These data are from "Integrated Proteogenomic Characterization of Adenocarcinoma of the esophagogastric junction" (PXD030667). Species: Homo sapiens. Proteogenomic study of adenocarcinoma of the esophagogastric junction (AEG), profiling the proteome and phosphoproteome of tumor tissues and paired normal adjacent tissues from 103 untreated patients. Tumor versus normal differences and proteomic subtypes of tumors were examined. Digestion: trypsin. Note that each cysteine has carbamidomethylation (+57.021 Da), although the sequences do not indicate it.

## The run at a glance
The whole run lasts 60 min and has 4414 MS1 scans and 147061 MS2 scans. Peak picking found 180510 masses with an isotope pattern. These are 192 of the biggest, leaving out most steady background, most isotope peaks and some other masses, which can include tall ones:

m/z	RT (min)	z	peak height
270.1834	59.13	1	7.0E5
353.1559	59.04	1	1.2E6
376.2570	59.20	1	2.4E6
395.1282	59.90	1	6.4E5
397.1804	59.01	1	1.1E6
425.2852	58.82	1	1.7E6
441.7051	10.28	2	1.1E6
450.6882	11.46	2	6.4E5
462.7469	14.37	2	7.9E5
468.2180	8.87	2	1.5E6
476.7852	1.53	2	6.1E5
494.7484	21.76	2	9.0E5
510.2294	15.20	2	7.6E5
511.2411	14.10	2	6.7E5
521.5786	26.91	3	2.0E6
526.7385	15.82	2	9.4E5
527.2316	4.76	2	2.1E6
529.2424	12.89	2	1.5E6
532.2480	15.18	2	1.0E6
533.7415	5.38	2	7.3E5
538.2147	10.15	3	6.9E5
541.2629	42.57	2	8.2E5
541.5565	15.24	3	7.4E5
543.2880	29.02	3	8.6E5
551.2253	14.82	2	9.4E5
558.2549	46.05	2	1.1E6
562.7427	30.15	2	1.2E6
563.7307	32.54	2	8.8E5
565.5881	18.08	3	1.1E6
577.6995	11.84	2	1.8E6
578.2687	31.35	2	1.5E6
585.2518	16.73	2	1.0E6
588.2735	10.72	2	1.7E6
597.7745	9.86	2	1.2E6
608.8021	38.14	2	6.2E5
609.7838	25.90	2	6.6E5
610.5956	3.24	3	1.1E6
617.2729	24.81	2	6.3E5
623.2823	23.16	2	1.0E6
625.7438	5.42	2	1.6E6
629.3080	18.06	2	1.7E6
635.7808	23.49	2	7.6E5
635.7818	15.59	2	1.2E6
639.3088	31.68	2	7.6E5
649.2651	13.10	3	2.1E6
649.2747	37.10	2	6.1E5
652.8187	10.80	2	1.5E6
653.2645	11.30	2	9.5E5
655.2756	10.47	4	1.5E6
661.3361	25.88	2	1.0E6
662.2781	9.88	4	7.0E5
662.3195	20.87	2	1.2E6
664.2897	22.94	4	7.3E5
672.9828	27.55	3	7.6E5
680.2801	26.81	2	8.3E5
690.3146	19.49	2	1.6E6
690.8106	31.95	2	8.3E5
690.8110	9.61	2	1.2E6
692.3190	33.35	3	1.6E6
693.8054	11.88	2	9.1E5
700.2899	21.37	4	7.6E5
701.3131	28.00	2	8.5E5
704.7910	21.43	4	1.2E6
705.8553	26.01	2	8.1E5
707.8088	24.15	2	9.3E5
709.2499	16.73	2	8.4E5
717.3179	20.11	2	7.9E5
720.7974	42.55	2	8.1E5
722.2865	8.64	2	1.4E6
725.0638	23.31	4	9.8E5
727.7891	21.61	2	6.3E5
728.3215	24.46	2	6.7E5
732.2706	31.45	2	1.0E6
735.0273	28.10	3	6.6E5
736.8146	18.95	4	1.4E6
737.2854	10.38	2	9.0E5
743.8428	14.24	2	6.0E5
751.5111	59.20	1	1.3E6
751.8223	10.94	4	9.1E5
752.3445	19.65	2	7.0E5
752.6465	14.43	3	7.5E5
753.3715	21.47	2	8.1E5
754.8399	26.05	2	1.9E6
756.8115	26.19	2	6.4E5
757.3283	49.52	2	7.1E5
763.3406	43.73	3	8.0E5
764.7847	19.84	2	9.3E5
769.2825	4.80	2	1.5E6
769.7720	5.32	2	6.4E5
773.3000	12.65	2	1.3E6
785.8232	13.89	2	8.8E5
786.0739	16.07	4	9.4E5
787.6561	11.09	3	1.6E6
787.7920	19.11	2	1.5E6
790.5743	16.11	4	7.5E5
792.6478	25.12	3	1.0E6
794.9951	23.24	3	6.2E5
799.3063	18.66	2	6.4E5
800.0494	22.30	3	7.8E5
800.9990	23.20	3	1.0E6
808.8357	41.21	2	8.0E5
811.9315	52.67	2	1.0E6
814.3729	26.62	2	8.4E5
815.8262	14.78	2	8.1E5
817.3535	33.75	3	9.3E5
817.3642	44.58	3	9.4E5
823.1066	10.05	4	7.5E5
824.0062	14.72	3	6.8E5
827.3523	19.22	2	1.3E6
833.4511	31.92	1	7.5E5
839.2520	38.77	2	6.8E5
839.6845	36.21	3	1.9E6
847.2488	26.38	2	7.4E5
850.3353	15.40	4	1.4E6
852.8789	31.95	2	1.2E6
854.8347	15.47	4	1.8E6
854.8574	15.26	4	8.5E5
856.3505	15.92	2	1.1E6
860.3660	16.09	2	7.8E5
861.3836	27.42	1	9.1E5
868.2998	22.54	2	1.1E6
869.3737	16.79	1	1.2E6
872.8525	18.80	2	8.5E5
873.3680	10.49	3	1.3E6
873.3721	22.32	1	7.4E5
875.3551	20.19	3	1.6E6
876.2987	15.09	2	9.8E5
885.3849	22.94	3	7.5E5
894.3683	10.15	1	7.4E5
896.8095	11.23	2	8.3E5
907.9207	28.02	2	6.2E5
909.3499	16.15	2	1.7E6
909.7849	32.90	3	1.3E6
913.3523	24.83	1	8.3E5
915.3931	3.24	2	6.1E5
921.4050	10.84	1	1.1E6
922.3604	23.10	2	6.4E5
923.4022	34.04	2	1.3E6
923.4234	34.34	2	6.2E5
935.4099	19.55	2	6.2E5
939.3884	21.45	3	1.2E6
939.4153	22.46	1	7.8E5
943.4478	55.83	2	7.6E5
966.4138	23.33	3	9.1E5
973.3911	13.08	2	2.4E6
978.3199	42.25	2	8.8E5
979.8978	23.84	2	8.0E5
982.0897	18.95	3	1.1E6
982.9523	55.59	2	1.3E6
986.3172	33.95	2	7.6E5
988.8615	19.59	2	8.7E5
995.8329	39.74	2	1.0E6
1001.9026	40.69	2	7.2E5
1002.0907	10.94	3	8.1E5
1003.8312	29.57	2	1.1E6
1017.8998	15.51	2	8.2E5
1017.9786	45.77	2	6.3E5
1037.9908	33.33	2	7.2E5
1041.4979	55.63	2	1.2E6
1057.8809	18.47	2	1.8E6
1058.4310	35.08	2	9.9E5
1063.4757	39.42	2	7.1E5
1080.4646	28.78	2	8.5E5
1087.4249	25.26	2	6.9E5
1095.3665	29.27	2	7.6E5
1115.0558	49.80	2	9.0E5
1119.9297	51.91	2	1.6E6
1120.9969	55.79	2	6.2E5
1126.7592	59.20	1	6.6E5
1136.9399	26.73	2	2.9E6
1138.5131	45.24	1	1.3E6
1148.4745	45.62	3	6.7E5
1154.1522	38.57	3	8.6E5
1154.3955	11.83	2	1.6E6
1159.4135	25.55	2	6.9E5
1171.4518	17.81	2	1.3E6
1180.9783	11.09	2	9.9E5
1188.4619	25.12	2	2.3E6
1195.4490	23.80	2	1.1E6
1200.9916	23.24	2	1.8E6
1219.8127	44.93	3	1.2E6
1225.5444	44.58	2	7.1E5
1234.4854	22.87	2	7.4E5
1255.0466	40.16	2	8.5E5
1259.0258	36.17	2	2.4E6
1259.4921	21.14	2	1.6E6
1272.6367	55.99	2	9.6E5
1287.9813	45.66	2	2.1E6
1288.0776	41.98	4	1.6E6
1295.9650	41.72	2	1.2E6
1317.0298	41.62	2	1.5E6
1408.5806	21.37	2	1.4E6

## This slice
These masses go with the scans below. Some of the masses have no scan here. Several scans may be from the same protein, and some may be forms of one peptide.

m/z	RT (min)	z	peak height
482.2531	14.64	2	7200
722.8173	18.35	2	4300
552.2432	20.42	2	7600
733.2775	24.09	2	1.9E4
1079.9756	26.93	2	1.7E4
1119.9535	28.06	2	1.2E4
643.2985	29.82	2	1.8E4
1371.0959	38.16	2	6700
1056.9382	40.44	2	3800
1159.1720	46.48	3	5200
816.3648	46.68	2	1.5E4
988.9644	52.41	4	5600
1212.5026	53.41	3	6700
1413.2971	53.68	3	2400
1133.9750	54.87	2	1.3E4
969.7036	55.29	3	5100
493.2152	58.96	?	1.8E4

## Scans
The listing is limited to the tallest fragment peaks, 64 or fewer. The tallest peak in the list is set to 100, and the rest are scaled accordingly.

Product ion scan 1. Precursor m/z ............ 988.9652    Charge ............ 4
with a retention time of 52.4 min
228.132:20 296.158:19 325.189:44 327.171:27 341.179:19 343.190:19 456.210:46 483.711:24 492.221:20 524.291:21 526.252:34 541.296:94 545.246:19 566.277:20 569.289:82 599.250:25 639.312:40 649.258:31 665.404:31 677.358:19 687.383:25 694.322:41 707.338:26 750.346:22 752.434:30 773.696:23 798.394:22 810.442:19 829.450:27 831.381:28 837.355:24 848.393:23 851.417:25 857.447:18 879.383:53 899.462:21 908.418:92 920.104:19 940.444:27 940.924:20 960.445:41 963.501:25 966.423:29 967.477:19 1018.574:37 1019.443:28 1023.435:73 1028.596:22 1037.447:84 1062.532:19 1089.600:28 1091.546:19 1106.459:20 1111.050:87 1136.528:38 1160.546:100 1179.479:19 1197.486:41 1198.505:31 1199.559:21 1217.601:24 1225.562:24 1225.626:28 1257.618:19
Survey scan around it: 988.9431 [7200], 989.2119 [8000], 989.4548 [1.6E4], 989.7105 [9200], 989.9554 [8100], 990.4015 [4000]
Peptide: EGPTDHLESACPLNLPLQNNHTAADMYLSPVRS[Phospho]PK
Chance of being right: 0.70
Alternatives: EGPTDHLESACPLNLPLQNNHTAADMYLS[Phospho]PVRSPK 0.15
The doubt is over which residue is modified.
Ion assignments, taking the likeliest candidate:
325.19  internal PLN
483.71  b9^2+
599.25  b11^2+
665.40  y6-98
750.35  b7
752.43  y7-98
773.70  y20^3+
879.38  b8
963.50  y8
966.42  b9
1019.44  b10-18
1028.60  y9-98
1037.45  b10
1062.53  y19-98^2+
1111.05  y20-98^2+
1160.55  b21-18^2+
1179.48  b11-18
1197.49  b11
1257.62  y10

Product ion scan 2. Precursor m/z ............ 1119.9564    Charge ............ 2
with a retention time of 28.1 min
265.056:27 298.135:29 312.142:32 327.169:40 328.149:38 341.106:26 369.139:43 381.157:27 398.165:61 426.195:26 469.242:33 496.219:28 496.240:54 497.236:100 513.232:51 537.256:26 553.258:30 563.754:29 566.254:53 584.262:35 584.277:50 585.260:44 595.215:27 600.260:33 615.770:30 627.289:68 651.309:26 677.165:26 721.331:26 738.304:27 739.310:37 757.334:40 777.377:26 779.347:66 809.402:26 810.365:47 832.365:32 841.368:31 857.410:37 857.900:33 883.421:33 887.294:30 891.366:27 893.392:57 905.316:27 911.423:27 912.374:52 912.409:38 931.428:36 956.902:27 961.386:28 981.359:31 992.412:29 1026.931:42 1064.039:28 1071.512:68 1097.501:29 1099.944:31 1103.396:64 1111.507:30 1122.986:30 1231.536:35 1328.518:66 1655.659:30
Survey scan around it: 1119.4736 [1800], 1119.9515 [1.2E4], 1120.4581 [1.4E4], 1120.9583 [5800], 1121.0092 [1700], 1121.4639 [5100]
Peptide: EGAASPAPETPQPTS[Phospho]PETS[Phospho]PK
Chance of being right: 0.80
Alternatives: EGAASPAPETPQPTS[Phospho]PET[Phospho]SPK 0.05
The doubt is over which residue is modified.
Ion assignments, taking the likeliest candidate:
328.15  internal PET
398.17  b5-18
496.24  internal PAPET
513.23  b6
553.26  internal PETPQ
566.25  b7-18
584.26  b7
615.77  y11-98^2+
738.30  y6
779.35  y14-98^2+
810.37  b9
883.42  a10
887.29  y7-18
893.39  b10-18
905.32  y7
911.42  b10
912.37  y16^2+
1026.93  y19^2+
1103.40  y9
1328.52  y11
1655.66  y14

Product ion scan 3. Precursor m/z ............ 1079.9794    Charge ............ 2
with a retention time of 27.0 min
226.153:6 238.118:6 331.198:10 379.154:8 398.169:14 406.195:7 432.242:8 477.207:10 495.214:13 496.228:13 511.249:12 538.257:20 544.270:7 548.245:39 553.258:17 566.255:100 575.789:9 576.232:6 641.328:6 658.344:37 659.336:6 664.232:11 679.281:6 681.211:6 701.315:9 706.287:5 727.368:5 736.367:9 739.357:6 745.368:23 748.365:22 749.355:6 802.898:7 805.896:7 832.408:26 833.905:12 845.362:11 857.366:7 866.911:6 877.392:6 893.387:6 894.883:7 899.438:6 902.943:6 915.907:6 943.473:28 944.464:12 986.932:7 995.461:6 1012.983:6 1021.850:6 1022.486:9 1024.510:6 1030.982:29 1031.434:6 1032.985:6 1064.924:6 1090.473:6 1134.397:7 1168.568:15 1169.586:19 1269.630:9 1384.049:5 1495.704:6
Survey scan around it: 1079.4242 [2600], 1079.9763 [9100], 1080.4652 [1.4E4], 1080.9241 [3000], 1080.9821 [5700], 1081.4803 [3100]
Peptide: EGAAS[Phospho]PAPETPQPTSPETSPK
Chance of being right: 0.99
Alternatives: nothing close
Ion assignments:
226.15  y2-18
331.20  y3
398.17  b5-98
432.24  y4
495.21  b6-98
511.25  internal PQPTS
544.27  y5-17
553.26  internal PETPQ
566.26  b7-98
575.79  y11-18^2+
658.34  y6
664.23  b7
727.37  y7-18
739.36  y14-18^2+
745.37  y7
748.37  y14^2+
832.41  y16^2+
866.91  y17-98^2+
893.39  b10-98
915.91  y17^2+
943.47  y9
986.93  y19^2+
1030.98  precursor-98^2+
1168.57  y11
1269.63  y12
1495.70  y14

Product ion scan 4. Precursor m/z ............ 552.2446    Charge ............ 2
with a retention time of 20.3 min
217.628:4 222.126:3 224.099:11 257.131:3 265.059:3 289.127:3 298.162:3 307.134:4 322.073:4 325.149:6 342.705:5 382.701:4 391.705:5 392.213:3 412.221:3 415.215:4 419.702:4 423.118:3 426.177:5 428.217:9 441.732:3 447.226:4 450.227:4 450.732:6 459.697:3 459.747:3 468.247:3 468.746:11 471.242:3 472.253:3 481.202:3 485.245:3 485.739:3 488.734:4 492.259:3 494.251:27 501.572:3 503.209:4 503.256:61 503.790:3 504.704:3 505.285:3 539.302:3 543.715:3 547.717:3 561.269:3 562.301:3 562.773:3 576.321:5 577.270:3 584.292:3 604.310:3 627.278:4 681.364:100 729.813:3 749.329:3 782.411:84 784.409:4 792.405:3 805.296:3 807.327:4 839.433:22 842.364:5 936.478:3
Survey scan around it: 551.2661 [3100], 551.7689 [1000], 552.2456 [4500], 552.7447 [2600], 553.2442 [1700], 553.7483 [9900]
Peptide: S[Phospho]PGTPRPPGAS
Chance of being right: 0.99
Alternatives: nothing close
Ion assignments:
224.10  b3-98
265.06  b2
322.07  b3
325.15  b4-98
382.70  y8-18^2+
391.71  y8^2+
415.22  b9-98^2+
423.12  b4
428.22  y5
450.73  b10-98^2+
459.75  y10-18^2+
468.75  y10^2+
503.26  precursor-98^2+
505.29  internal PRPPG
576.32  internal PRPPGA
681.36  y7
782.41  y8
839.43  y9
936.48  y10

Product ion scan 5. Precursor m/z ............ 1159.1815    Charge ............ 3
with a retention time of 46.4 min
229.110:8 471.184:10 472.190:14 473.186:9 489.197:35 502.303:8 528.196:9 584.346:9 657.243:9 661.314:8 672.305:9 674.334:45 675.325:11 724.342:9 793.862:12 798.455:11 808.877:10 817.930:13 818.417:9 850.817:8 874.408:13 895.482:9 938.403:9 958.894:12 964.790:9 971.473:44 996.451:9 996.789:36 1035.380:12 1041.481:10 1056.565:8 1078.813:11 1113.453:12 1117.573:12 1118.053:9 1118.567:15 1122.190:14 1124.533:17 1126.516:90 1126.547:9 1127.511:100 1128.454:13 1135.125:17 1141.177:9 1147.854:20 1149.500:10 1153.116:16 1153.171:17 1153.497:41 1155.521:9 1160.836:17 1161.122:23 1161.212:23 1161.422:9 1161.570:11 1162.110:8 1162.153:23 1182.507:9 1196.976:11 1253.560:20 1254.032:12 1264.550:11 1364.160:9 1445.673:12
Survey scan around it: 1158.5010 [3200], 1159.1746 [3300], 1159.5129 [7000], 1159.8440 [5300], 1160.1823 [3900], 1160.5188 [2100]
Peptide: GSGESAPSDTDAS[Phospho]SEVERPGPGQILPAEPLDDSK
Chance of being right: 0.20
Alternatives: GSGESAPS[Phospho]DTDASSEVERPGPGQILPAEPLDDSK 0.15; GSGESAPSDT[Phospho]DASSEVERPGPGQILPAEPLDDSK 0.15
The doubt is over which residue is modified.
Ion assignments, taking the likeliest candidate:
471.18  b6-18
489.20  b6
674.33  y6
895.48  y17^2+
971.47  y9
1117.57  y21^2+
1445.67  y27^2+

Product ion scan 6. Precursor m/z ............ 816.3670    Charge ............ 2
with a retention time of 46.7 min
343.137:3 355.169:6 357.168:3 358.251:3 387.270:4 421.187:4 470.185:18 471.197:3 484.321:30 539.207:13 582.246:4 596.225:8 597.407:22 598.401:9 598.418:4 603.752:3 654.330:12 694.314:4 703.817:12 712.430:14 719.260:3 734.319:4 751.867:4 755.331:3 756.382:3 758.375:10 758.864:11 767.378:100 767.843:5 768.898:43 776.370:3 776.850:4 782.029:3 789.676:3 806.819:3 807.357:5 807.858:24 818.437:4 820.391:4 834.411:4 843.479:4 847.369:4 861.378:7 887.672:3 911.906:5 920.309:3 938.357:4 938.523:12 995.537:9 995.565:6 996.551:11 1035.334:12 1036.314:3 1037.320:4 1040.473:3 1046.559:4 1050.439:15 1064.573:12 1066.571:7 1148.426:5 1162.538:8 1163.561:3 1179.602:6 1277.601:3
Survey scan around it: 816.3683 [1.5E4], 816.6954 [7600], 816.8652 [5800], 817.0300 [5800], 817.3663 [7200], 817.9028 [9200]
Peptide: PEQDS[Phospho]GPEDLPLVR
Chance of being right: 0.99
Alternatives: nothing close
Ion assignments:
387.27  y3
470.19  b4
484.32  y4
539.21  b5-98
596.23  b6-98
597.41  y5
654.33  y12-98^2+
694.31  y12-18^2+
712.43  y6
767.38  precursor-98^2+
767.84  y13^2+
807.36  precursor-18^2+
807.86  precursor-17^2+
920.31  b8
938.52  y8
995.57  y9
1035.33  b9
1050.44  b10-98
1064.57  y10-98
1148.43  b10
1162.54  y10
1179.60  y11-98
1277.60  y11

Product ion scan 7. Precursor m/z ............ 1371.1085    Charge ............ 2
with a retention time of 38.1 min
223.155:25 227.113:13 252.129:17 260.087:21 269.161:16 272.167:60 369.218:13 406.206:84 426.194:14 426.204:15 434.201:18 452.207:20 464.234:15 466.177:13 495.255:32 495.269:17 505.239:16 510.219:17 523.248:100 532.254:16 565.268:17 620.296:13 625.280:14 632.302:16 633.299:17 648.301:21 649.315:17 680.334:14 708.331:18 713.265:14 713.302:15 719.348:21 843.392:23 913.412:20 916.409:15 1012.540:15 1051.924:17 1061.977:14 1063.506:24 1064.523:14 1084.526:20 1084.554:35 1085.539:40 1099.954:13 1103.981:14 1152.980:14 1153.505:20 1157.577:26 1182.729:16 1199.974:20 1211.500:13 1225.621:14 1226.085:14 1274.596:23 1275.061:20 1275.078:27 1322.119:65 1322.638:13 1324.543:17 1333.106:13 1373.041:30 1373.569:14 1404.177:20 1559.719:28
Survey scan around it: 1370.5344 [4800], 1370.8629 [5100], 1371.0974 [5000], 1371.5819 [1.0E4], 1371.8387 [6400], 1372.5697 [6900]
Peptide: PGPAEAPSPTASPSGDAS[Phospho]PPATAPYDPR
Chance of being right: 0.55
Alternatives: nothing close
Ion assignments:
252.13  b3
260.09  internal SGD
272.17  y2
434.20  b5-18
452.21  b5
495.26  a6
505.24  b6-18
523.25  b6
532.25  y4-18
620.30  b7
1063.51  b12
1084.55  y10
1322.12  precursor-98^2+
1559.72  b18-98

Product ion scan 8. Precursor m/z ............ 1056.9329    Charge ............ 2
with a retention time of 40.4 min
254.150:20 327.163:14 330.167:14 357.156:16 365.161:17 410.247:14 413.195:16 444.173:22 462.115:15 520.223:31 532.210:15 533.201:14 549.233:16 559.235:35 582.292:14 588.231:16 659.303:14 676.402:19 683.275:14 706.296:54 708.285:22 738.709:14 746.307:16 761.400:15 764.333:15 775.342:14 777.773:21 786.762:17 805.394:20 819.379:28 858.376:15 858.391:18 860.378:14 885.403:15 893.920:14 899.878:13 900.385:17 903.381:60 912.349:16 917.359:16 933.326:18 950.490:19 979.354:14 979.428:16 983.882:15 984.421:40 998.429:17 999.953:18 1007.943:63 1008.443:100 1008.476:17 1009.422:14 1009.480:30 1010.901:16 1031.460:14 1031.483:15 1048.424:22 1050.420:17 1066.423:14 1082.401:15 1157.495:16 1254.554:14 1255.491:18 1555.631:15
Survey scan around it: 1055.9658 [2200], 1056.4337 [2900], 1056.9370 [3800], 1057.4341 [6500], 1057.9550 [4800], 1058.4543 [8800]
Peptide: AEDKDEGIGS[Phospho]PDIWEDEK
Chance of being right: 0.90
Alternatives: nothing close
Ion assignments:
520.22  y4
533.20  b10-17^2+
559.24  b5
706.30  y5
819.38  y6
858.39  b8
983.88  b17^2+
984.42  b10-98
1007.94  precursor-98^2+
1008.44  precursor-98^2+ M+1
1031.46  y8
1048.42  precursor-17^2+
1082.40  b10
1157.50  y10-98
1255.49  y10

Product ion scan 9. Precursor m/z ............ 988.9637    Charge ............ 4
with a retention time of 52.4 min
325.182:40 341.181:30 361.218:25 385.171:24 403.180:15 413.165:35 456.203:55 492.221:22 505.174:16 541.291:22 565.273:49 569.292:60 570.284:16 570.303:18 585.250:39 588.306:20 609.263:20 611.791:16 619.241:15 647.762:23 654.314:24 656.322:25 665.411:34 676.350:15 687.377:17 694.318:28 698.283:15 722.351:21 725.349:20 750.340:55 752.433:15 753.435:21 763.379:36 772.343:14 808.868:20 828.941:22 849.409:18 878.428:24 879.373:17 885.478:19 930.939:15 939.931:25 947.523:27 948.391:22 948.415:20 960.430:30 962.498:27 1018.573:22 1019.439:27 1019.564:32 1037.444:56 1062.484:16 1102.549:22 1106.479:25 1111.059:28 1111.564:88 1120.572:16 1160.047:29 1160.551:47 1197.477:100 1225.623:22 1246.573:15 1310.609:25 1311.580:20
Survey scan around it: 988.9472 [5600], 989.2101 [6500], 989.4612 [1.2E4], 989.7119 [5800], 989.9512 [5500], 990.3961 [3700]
Peptide: EGPTDHLESACPLNLPLQNNHTAADMYLSPVRS[Phospho]PK
Chance of being right: 0.90
Alternatives: nothing close
Ion assignments:
385.17  b4
619.24  b6-18
647.76  b12^2+
665.41  y6-98
750.34  b7
752.43  y7-98
763.38  y6
808.87  b15-18^2+
849.41  y22^3+
879.37  b8
948.42  b9-18
1019.44  b10-18
1037.44  b10
1111.06  y20-98^2+
1160.05  y20^2+
1160.55  b21-18^2+
1197.48  b11
1246.57  b23-18^2+

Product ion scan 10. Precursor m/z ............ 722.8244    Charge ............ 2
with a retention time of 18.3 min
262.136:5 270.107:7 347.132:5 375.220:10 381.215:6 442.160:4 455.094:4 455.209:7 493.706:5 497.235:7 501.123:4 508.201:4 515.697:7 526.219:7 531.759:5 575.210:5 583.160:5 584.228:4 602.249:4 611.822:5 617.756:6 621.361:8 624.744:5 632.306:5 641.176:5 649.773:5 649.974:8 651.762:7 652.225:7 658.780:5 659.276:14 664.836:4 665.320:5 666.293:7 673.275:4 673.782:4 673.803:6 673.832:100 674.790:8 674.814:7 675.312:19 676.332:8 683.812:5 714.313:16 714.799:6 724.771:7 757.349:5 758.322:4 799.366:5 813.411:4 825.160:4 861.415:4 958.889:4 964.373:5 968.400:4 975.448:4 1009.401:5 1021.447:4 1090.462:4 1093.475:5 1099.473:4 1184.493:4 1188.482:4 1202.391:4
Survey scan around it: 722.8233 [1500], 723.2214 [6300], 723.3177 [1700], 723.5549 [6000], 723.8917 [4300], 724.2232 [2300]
Peptide: KKS[Phospho]CEEIDLDK
Chance of being right: 0.99
Alternatives: nothing close
Ion assignments:
262.14  y2
375.22  y3
584.23  b4
649.77  b10^2+
658.78  y10^2+
673.83  precursor-98^2+
714.31  precursor-17^2+
861.42  y7
1021.45  y8
1090.46  y9-98

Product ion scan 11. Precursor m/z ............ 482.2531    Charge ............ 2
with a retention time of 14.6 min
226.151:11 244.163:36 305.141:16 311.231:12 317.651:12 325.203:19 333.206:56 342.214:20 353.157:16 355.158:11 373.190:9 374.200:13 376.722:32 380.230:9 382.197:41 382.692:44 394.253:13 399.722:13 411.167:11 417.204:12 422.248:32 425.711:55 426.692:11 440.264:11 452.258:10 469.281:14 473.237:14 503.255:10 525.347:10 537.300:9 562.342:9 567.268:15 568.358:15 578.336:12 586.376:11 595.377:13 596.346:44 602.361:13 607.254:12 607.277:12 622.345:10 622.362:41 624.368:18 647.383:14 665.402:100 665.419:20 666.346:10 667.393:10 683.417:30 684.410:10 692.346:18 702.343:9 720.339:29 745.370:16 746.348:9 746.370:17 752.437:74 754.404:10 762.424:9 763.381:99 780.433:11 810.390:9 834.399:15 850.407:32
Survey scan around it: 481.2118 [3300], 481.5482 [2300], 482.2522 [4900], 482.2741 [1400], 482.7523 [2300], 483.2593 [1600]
Peptide: LSPVRS[Phospho]PK
Chance of being right: 0.99
Alternatives: nothing close
Ion assignments:
244.16  y2
333.21  y6-98^2+
373.19  y6-18^2+
376.72  y7-98^2+
382.20  y6^2+
411.17  y3
417.20  y7-17^2+
425.71  y7^2+
469.28  y4-98
567.27  y4
568.36  y5-98
622.36  b6-98
665.40  y6-98
666.35  y5
692.35  a6
702.34  b6-18
720.34  b6
745.37  y6-18
746.37  y6-17
752.44  y7-98
763.38  y6
850.41  y7

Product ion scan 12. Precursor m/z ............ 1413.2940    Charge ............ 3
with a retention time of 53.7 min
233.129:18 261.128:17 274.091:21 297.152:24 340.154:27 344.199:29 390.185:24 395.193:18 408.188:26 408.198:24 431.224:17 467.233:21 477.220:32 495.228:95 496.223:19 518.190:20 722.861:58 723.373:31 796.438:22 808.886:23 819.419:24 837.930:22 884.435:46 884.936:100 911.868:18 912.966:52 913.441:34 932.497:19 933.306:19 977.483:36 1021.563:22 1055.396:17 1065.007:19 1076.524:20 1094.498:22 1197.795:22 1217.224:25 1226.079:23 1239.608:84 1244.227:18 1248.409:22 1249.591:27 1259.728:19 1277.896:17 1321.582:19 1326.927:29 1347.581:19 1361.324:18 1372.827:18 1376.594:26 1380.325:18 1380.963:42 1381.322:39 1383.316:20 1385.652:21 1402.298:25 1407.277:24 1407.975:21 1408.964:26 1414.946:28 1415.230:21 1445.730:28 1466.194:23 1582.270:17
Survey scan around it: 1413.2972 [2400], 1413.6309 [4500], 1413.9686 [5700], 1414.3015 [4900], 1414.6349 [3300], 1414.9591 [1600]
Peptide: M[Oxidation]LFSPEEMDLS[Phospho]QEQPLDAQQGPPEPAQESLSGSESKPK
Chance of being right: 0.85
Alternatives: nothing close
Ion assignments:
233.13  a2
261.13  b2
344.20  b3-64
390.19  b3-18
395.19  internal PEPA
408.20  b3
467.23  a4
477.22  b4-18
495.23  b4
722.86  y14^2+
819.42  y8
884.44  y17^2+
912.97  y18^2+
932.50  y9
1076.52  y21^2+
1407.28  precursor-18^3+
1466.19  y28-98^2+

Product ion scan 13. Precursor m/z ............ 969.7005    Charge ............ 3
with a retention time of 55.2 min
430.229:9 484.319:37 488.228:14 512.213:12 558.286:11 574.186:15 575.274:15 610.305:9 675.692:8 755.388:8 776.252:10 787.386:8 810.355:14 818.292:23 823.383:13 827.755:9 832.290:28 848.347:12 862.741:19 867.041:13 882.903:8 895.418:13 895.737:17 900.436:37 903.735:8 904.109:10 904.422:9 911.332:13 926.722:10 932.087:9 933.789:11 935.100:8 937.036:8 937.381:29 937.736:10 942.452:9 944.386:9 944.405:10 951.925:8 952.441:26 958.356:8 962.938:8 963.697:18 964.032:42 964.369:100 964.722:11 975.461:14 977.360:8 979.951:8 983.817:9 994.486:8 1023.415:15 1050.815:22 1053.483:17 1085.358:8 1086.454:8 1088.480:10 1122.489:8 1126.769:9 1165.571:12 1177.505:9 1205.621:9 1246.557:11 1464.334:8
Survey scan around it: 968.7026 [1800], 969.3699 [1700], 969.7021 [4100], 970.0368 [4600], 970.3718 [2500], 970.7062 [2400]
Peptide: ECDRS[Phospho]HS[Phospho]GSSSSLLSAGCFFGDEVR
Chance of being right: 0.05
Alternatives: ECDRS[Phospho]HSGS[Phospho]SSSLLSAGCFFGDEVR 0.05; ECDRS[Phospho]HSGSSS[Phospho]SLLSAGCFFGDEVR 0.05; ECDRS[Phospho]HSGSS[Phospho]SSLLSAGCFFGDEVR 0.05
The doubt is over which residue is modified.
Ion assignments, taking the likeliest candidate:
575.27  y5
675.69  b11^2+
832.29  b14^2+
911.33  b16^2+
937.04  precursor-98^3+
963.70  precursor-18^3+
964.03  precursor-17^3+
964.37  precursor-17^3+ M+1
1086.45  y9

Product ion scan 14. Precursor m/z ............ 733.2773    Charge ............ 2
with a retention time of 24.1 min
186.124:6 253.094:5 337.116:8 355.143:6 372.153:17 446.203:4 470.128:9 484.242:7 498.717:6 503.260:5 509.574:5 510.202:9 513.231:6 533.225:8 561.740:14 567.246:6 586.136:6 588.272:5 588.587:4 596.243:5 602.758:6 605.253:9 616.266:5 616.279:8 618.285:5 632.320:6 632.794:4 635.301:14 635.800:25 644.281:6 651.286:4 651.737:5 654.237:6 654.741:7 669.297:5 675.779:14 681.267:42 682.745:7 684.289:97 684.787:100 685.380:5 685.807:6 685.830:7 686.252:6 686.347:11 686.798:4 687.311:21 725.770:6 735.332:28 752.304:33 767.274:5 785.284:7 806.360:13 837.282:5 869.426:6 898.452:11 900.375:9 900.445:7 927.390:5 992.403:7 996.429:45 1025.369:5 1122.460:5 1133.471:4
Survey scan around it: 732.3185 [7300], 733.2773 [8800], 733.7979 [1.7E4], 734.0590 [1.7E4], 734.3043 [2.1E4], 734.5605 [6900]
Peptide: TGSGS[Phospho]PFAGNS[Phospho]PAR
Chance of being right: 0.98
Alternatives: nothing close
Ion assignments:
372.15  b5-98
470.13  b5
498.72  y9^2+
510.20  y4
533.23  y10-98^2+
561.74  y11-98^2+
605.25  y12-98^2+
616.28  b7-98
654.24  y12^2+
654.74  y12^2+ M+1
681.27  y6
682.75  y13^2+
684.29  precursor-98^2+
684.79  precursor-98^2+ M+1
687.31  b8-98
752.30  y7
767.27  b8-18
785.28  b8
898.45  y9-98
996.43  y9
1025.37  b11-98
1122.46  y11-98

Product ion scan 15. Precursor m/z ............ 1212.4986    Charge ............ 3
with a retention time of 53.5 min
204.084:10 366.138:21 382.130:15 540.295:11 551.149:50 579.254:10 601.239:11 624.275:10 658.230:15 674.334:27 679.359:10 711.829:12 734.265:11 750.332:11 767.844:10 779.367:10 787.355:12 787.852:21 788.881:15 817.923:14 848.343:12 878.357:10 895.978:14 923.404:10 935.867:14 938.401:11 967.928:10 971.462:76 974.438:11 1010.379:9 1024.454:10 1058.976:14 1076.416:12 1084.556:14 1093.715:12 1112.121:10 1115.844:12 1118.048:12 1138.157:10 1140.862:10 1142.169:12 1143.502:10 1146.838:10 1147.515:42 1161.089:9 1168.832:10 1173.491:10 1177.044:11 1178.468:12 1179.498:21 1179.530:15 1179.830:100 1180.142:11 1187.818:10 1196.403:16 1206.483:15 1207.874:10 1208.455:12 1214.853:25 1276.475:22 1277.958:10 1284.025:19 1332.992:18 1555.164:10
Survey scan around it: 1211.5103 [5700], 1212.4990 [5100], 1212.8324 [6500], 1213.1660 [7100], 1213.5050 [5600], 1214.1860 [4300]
Peptide: GS[Phospho]GES[Phospho]APS[Phospho]DTDASSEVERPGPGQILPAEPLDDSK
Chance of being right: 0.25
Alternatives: GS[Phospho]GES[Phospho]APSDT[Phospho]DASSEVERPGPGQILPAEPLDDSK 0.15
The doubt is over which residue is modified.
Ion assignments, taking the likeliest candidate:
551.15  b6-98
674.33  y6
971.46  y9
1084.56  y10
1161.09  y22^2+
1179.83  precursor-98^3+
1206.48  precursor-18^3+
1276.48  b24^2+
1284.03  b25-98^2+
1332.99  b25^2+

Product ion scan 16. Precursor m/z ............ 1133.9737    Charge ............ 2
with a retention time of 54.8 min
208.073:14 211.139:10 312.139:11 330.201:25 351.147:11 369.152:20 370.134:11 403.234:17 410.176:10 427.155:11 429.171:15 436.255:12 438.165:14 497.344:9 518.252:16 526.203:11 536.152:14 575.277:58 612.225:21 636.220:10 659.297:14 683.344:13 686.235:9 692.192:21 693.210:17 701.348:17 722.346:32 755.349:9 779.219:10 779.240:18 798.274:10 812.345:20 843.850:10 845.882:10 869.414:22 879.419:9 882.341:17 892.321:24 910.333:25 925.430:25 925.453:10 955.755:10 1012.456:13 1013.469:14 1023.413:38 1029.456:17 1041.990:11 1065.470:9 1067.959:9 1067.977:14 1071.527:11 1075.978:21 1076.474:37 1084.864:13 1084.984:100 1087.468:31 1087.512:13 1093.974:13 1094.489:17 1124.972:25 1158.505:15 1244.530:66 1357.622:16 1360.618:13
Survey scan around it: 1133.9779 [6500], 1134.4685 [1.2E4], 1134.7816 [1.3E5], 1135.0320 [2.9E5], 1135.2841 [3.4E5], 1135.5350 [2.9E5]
Peptide: SHSGS[Phospho]SSSLLSAGCFFGDEVR
Chance of being right: 0.60
Alternatives: SHS[Phospho]GSSSSLLSAGCFFGDEVR 0.20; SHSGSS[Phospho]SSLLSAGCFFGDEVR 0.10; SHSGSSS[Phospho]SLLSAGCFFGDEVR 0.05
The doubt is over which residue is modified.
Ion assignments, taking the likeliest candidate:
351.15  b4-18
369.15  b4
403.23  y3
438.17  b5-98
518.25  y4
536.15  b5
575.28  y5
692.19  b7-18
722.35  y6
779.24  b8-18
812.35  b9-98
869.41  y7
882.34  a9
892.32  b9-18
910.33  b9
925.43  b10-98
1012.46  b11-98
1013.47  b11-98 M+1
1023.41  b10
1029.46  y8
1084.98  precursor-98^2+
1124.97  precursor-18^2+
1244.53  y11
1357.62  y12

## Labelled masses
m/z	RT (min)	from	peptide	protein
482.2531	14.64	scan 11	LSPVRS[Phospho]PK	RB1
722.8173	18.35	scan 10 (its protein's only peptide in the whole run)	KKS[Phospho]CEEIDLDK	KRCC1 (rests on one peptide)
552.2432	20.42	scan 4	S[Phospho]PGTPRPPGAS	CCDC9
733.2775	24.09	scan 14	TGSGS[Phospho]PFAGNS[Phospho]PAR	ZC3H4
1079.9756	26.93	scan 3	EGAAS[Phospho]PAPETPQPTSPETSPK	CCDC9
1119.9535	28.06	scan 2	EGAASPAPETPQPTS[Phospho]PETS[Phospho]PK (site uncertain)	CCDC9
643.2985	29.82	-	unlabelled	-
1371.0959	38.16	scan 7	PGPAEAPSPTASPSGDAS[Phospho]PPATAPYDPR (uncertain)	ZC3H4, if the peptide is right
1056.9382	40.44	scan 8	AEDKDEGIGS[Phospho]PDIWEDEK	TFAP4
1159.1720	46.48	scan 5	GSGESAPSDTDAS[Phospho]SEVERPGPGQILPAEPLDDSK (only a guess)	TECPR1, if the peptide is right
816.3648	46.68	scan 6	PEQDS[Phospho]GPEDLPLVR	RB1
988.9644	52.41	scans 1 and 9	EGPTDHLESACPLNLPLQNNHTAADMYLSPVRS[Phospho]PK	RB1
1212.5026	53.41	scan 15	GS[Phospho]GES[Phospho]APS[Phospho]DTDASSEVERPGPGQILPAEPLDDSK (only a guess)	TECPR1, if the peptide is right
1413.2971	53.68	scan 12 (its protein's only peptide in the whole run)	M[Oxidation]LFSPEEMDLS[Phospho]QEQPLDAQQGPPEPAQESLSGSESKPK	P3H1 (rests on one peptide)
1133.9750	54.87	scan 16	SHSGS[Phospho]SSSLLSAGCFFGDEVR (site uncertain)	TECPR1
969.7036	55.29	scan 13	ECDRS[Phospho]HS[Phospho]GSSSSLLSAGCFFGDEVR (only a guess)	TECPR1, if the peptide is right
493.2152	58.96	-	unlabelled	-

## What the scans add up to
- Scans 1, 6, 9 and 11: 3 peptides of Retinoblastoma-associated protein (RB1, P06400). These scans cover residues 33-46 and 580-614 of its 928 residues.
- Scans 2, 3 and 4: 2 peptides of Coiled-coil domain-containing protein 9 (CCDC9, Q9Y3X0). These scans cover residues 80-90 and 372-392 of its 531 residues.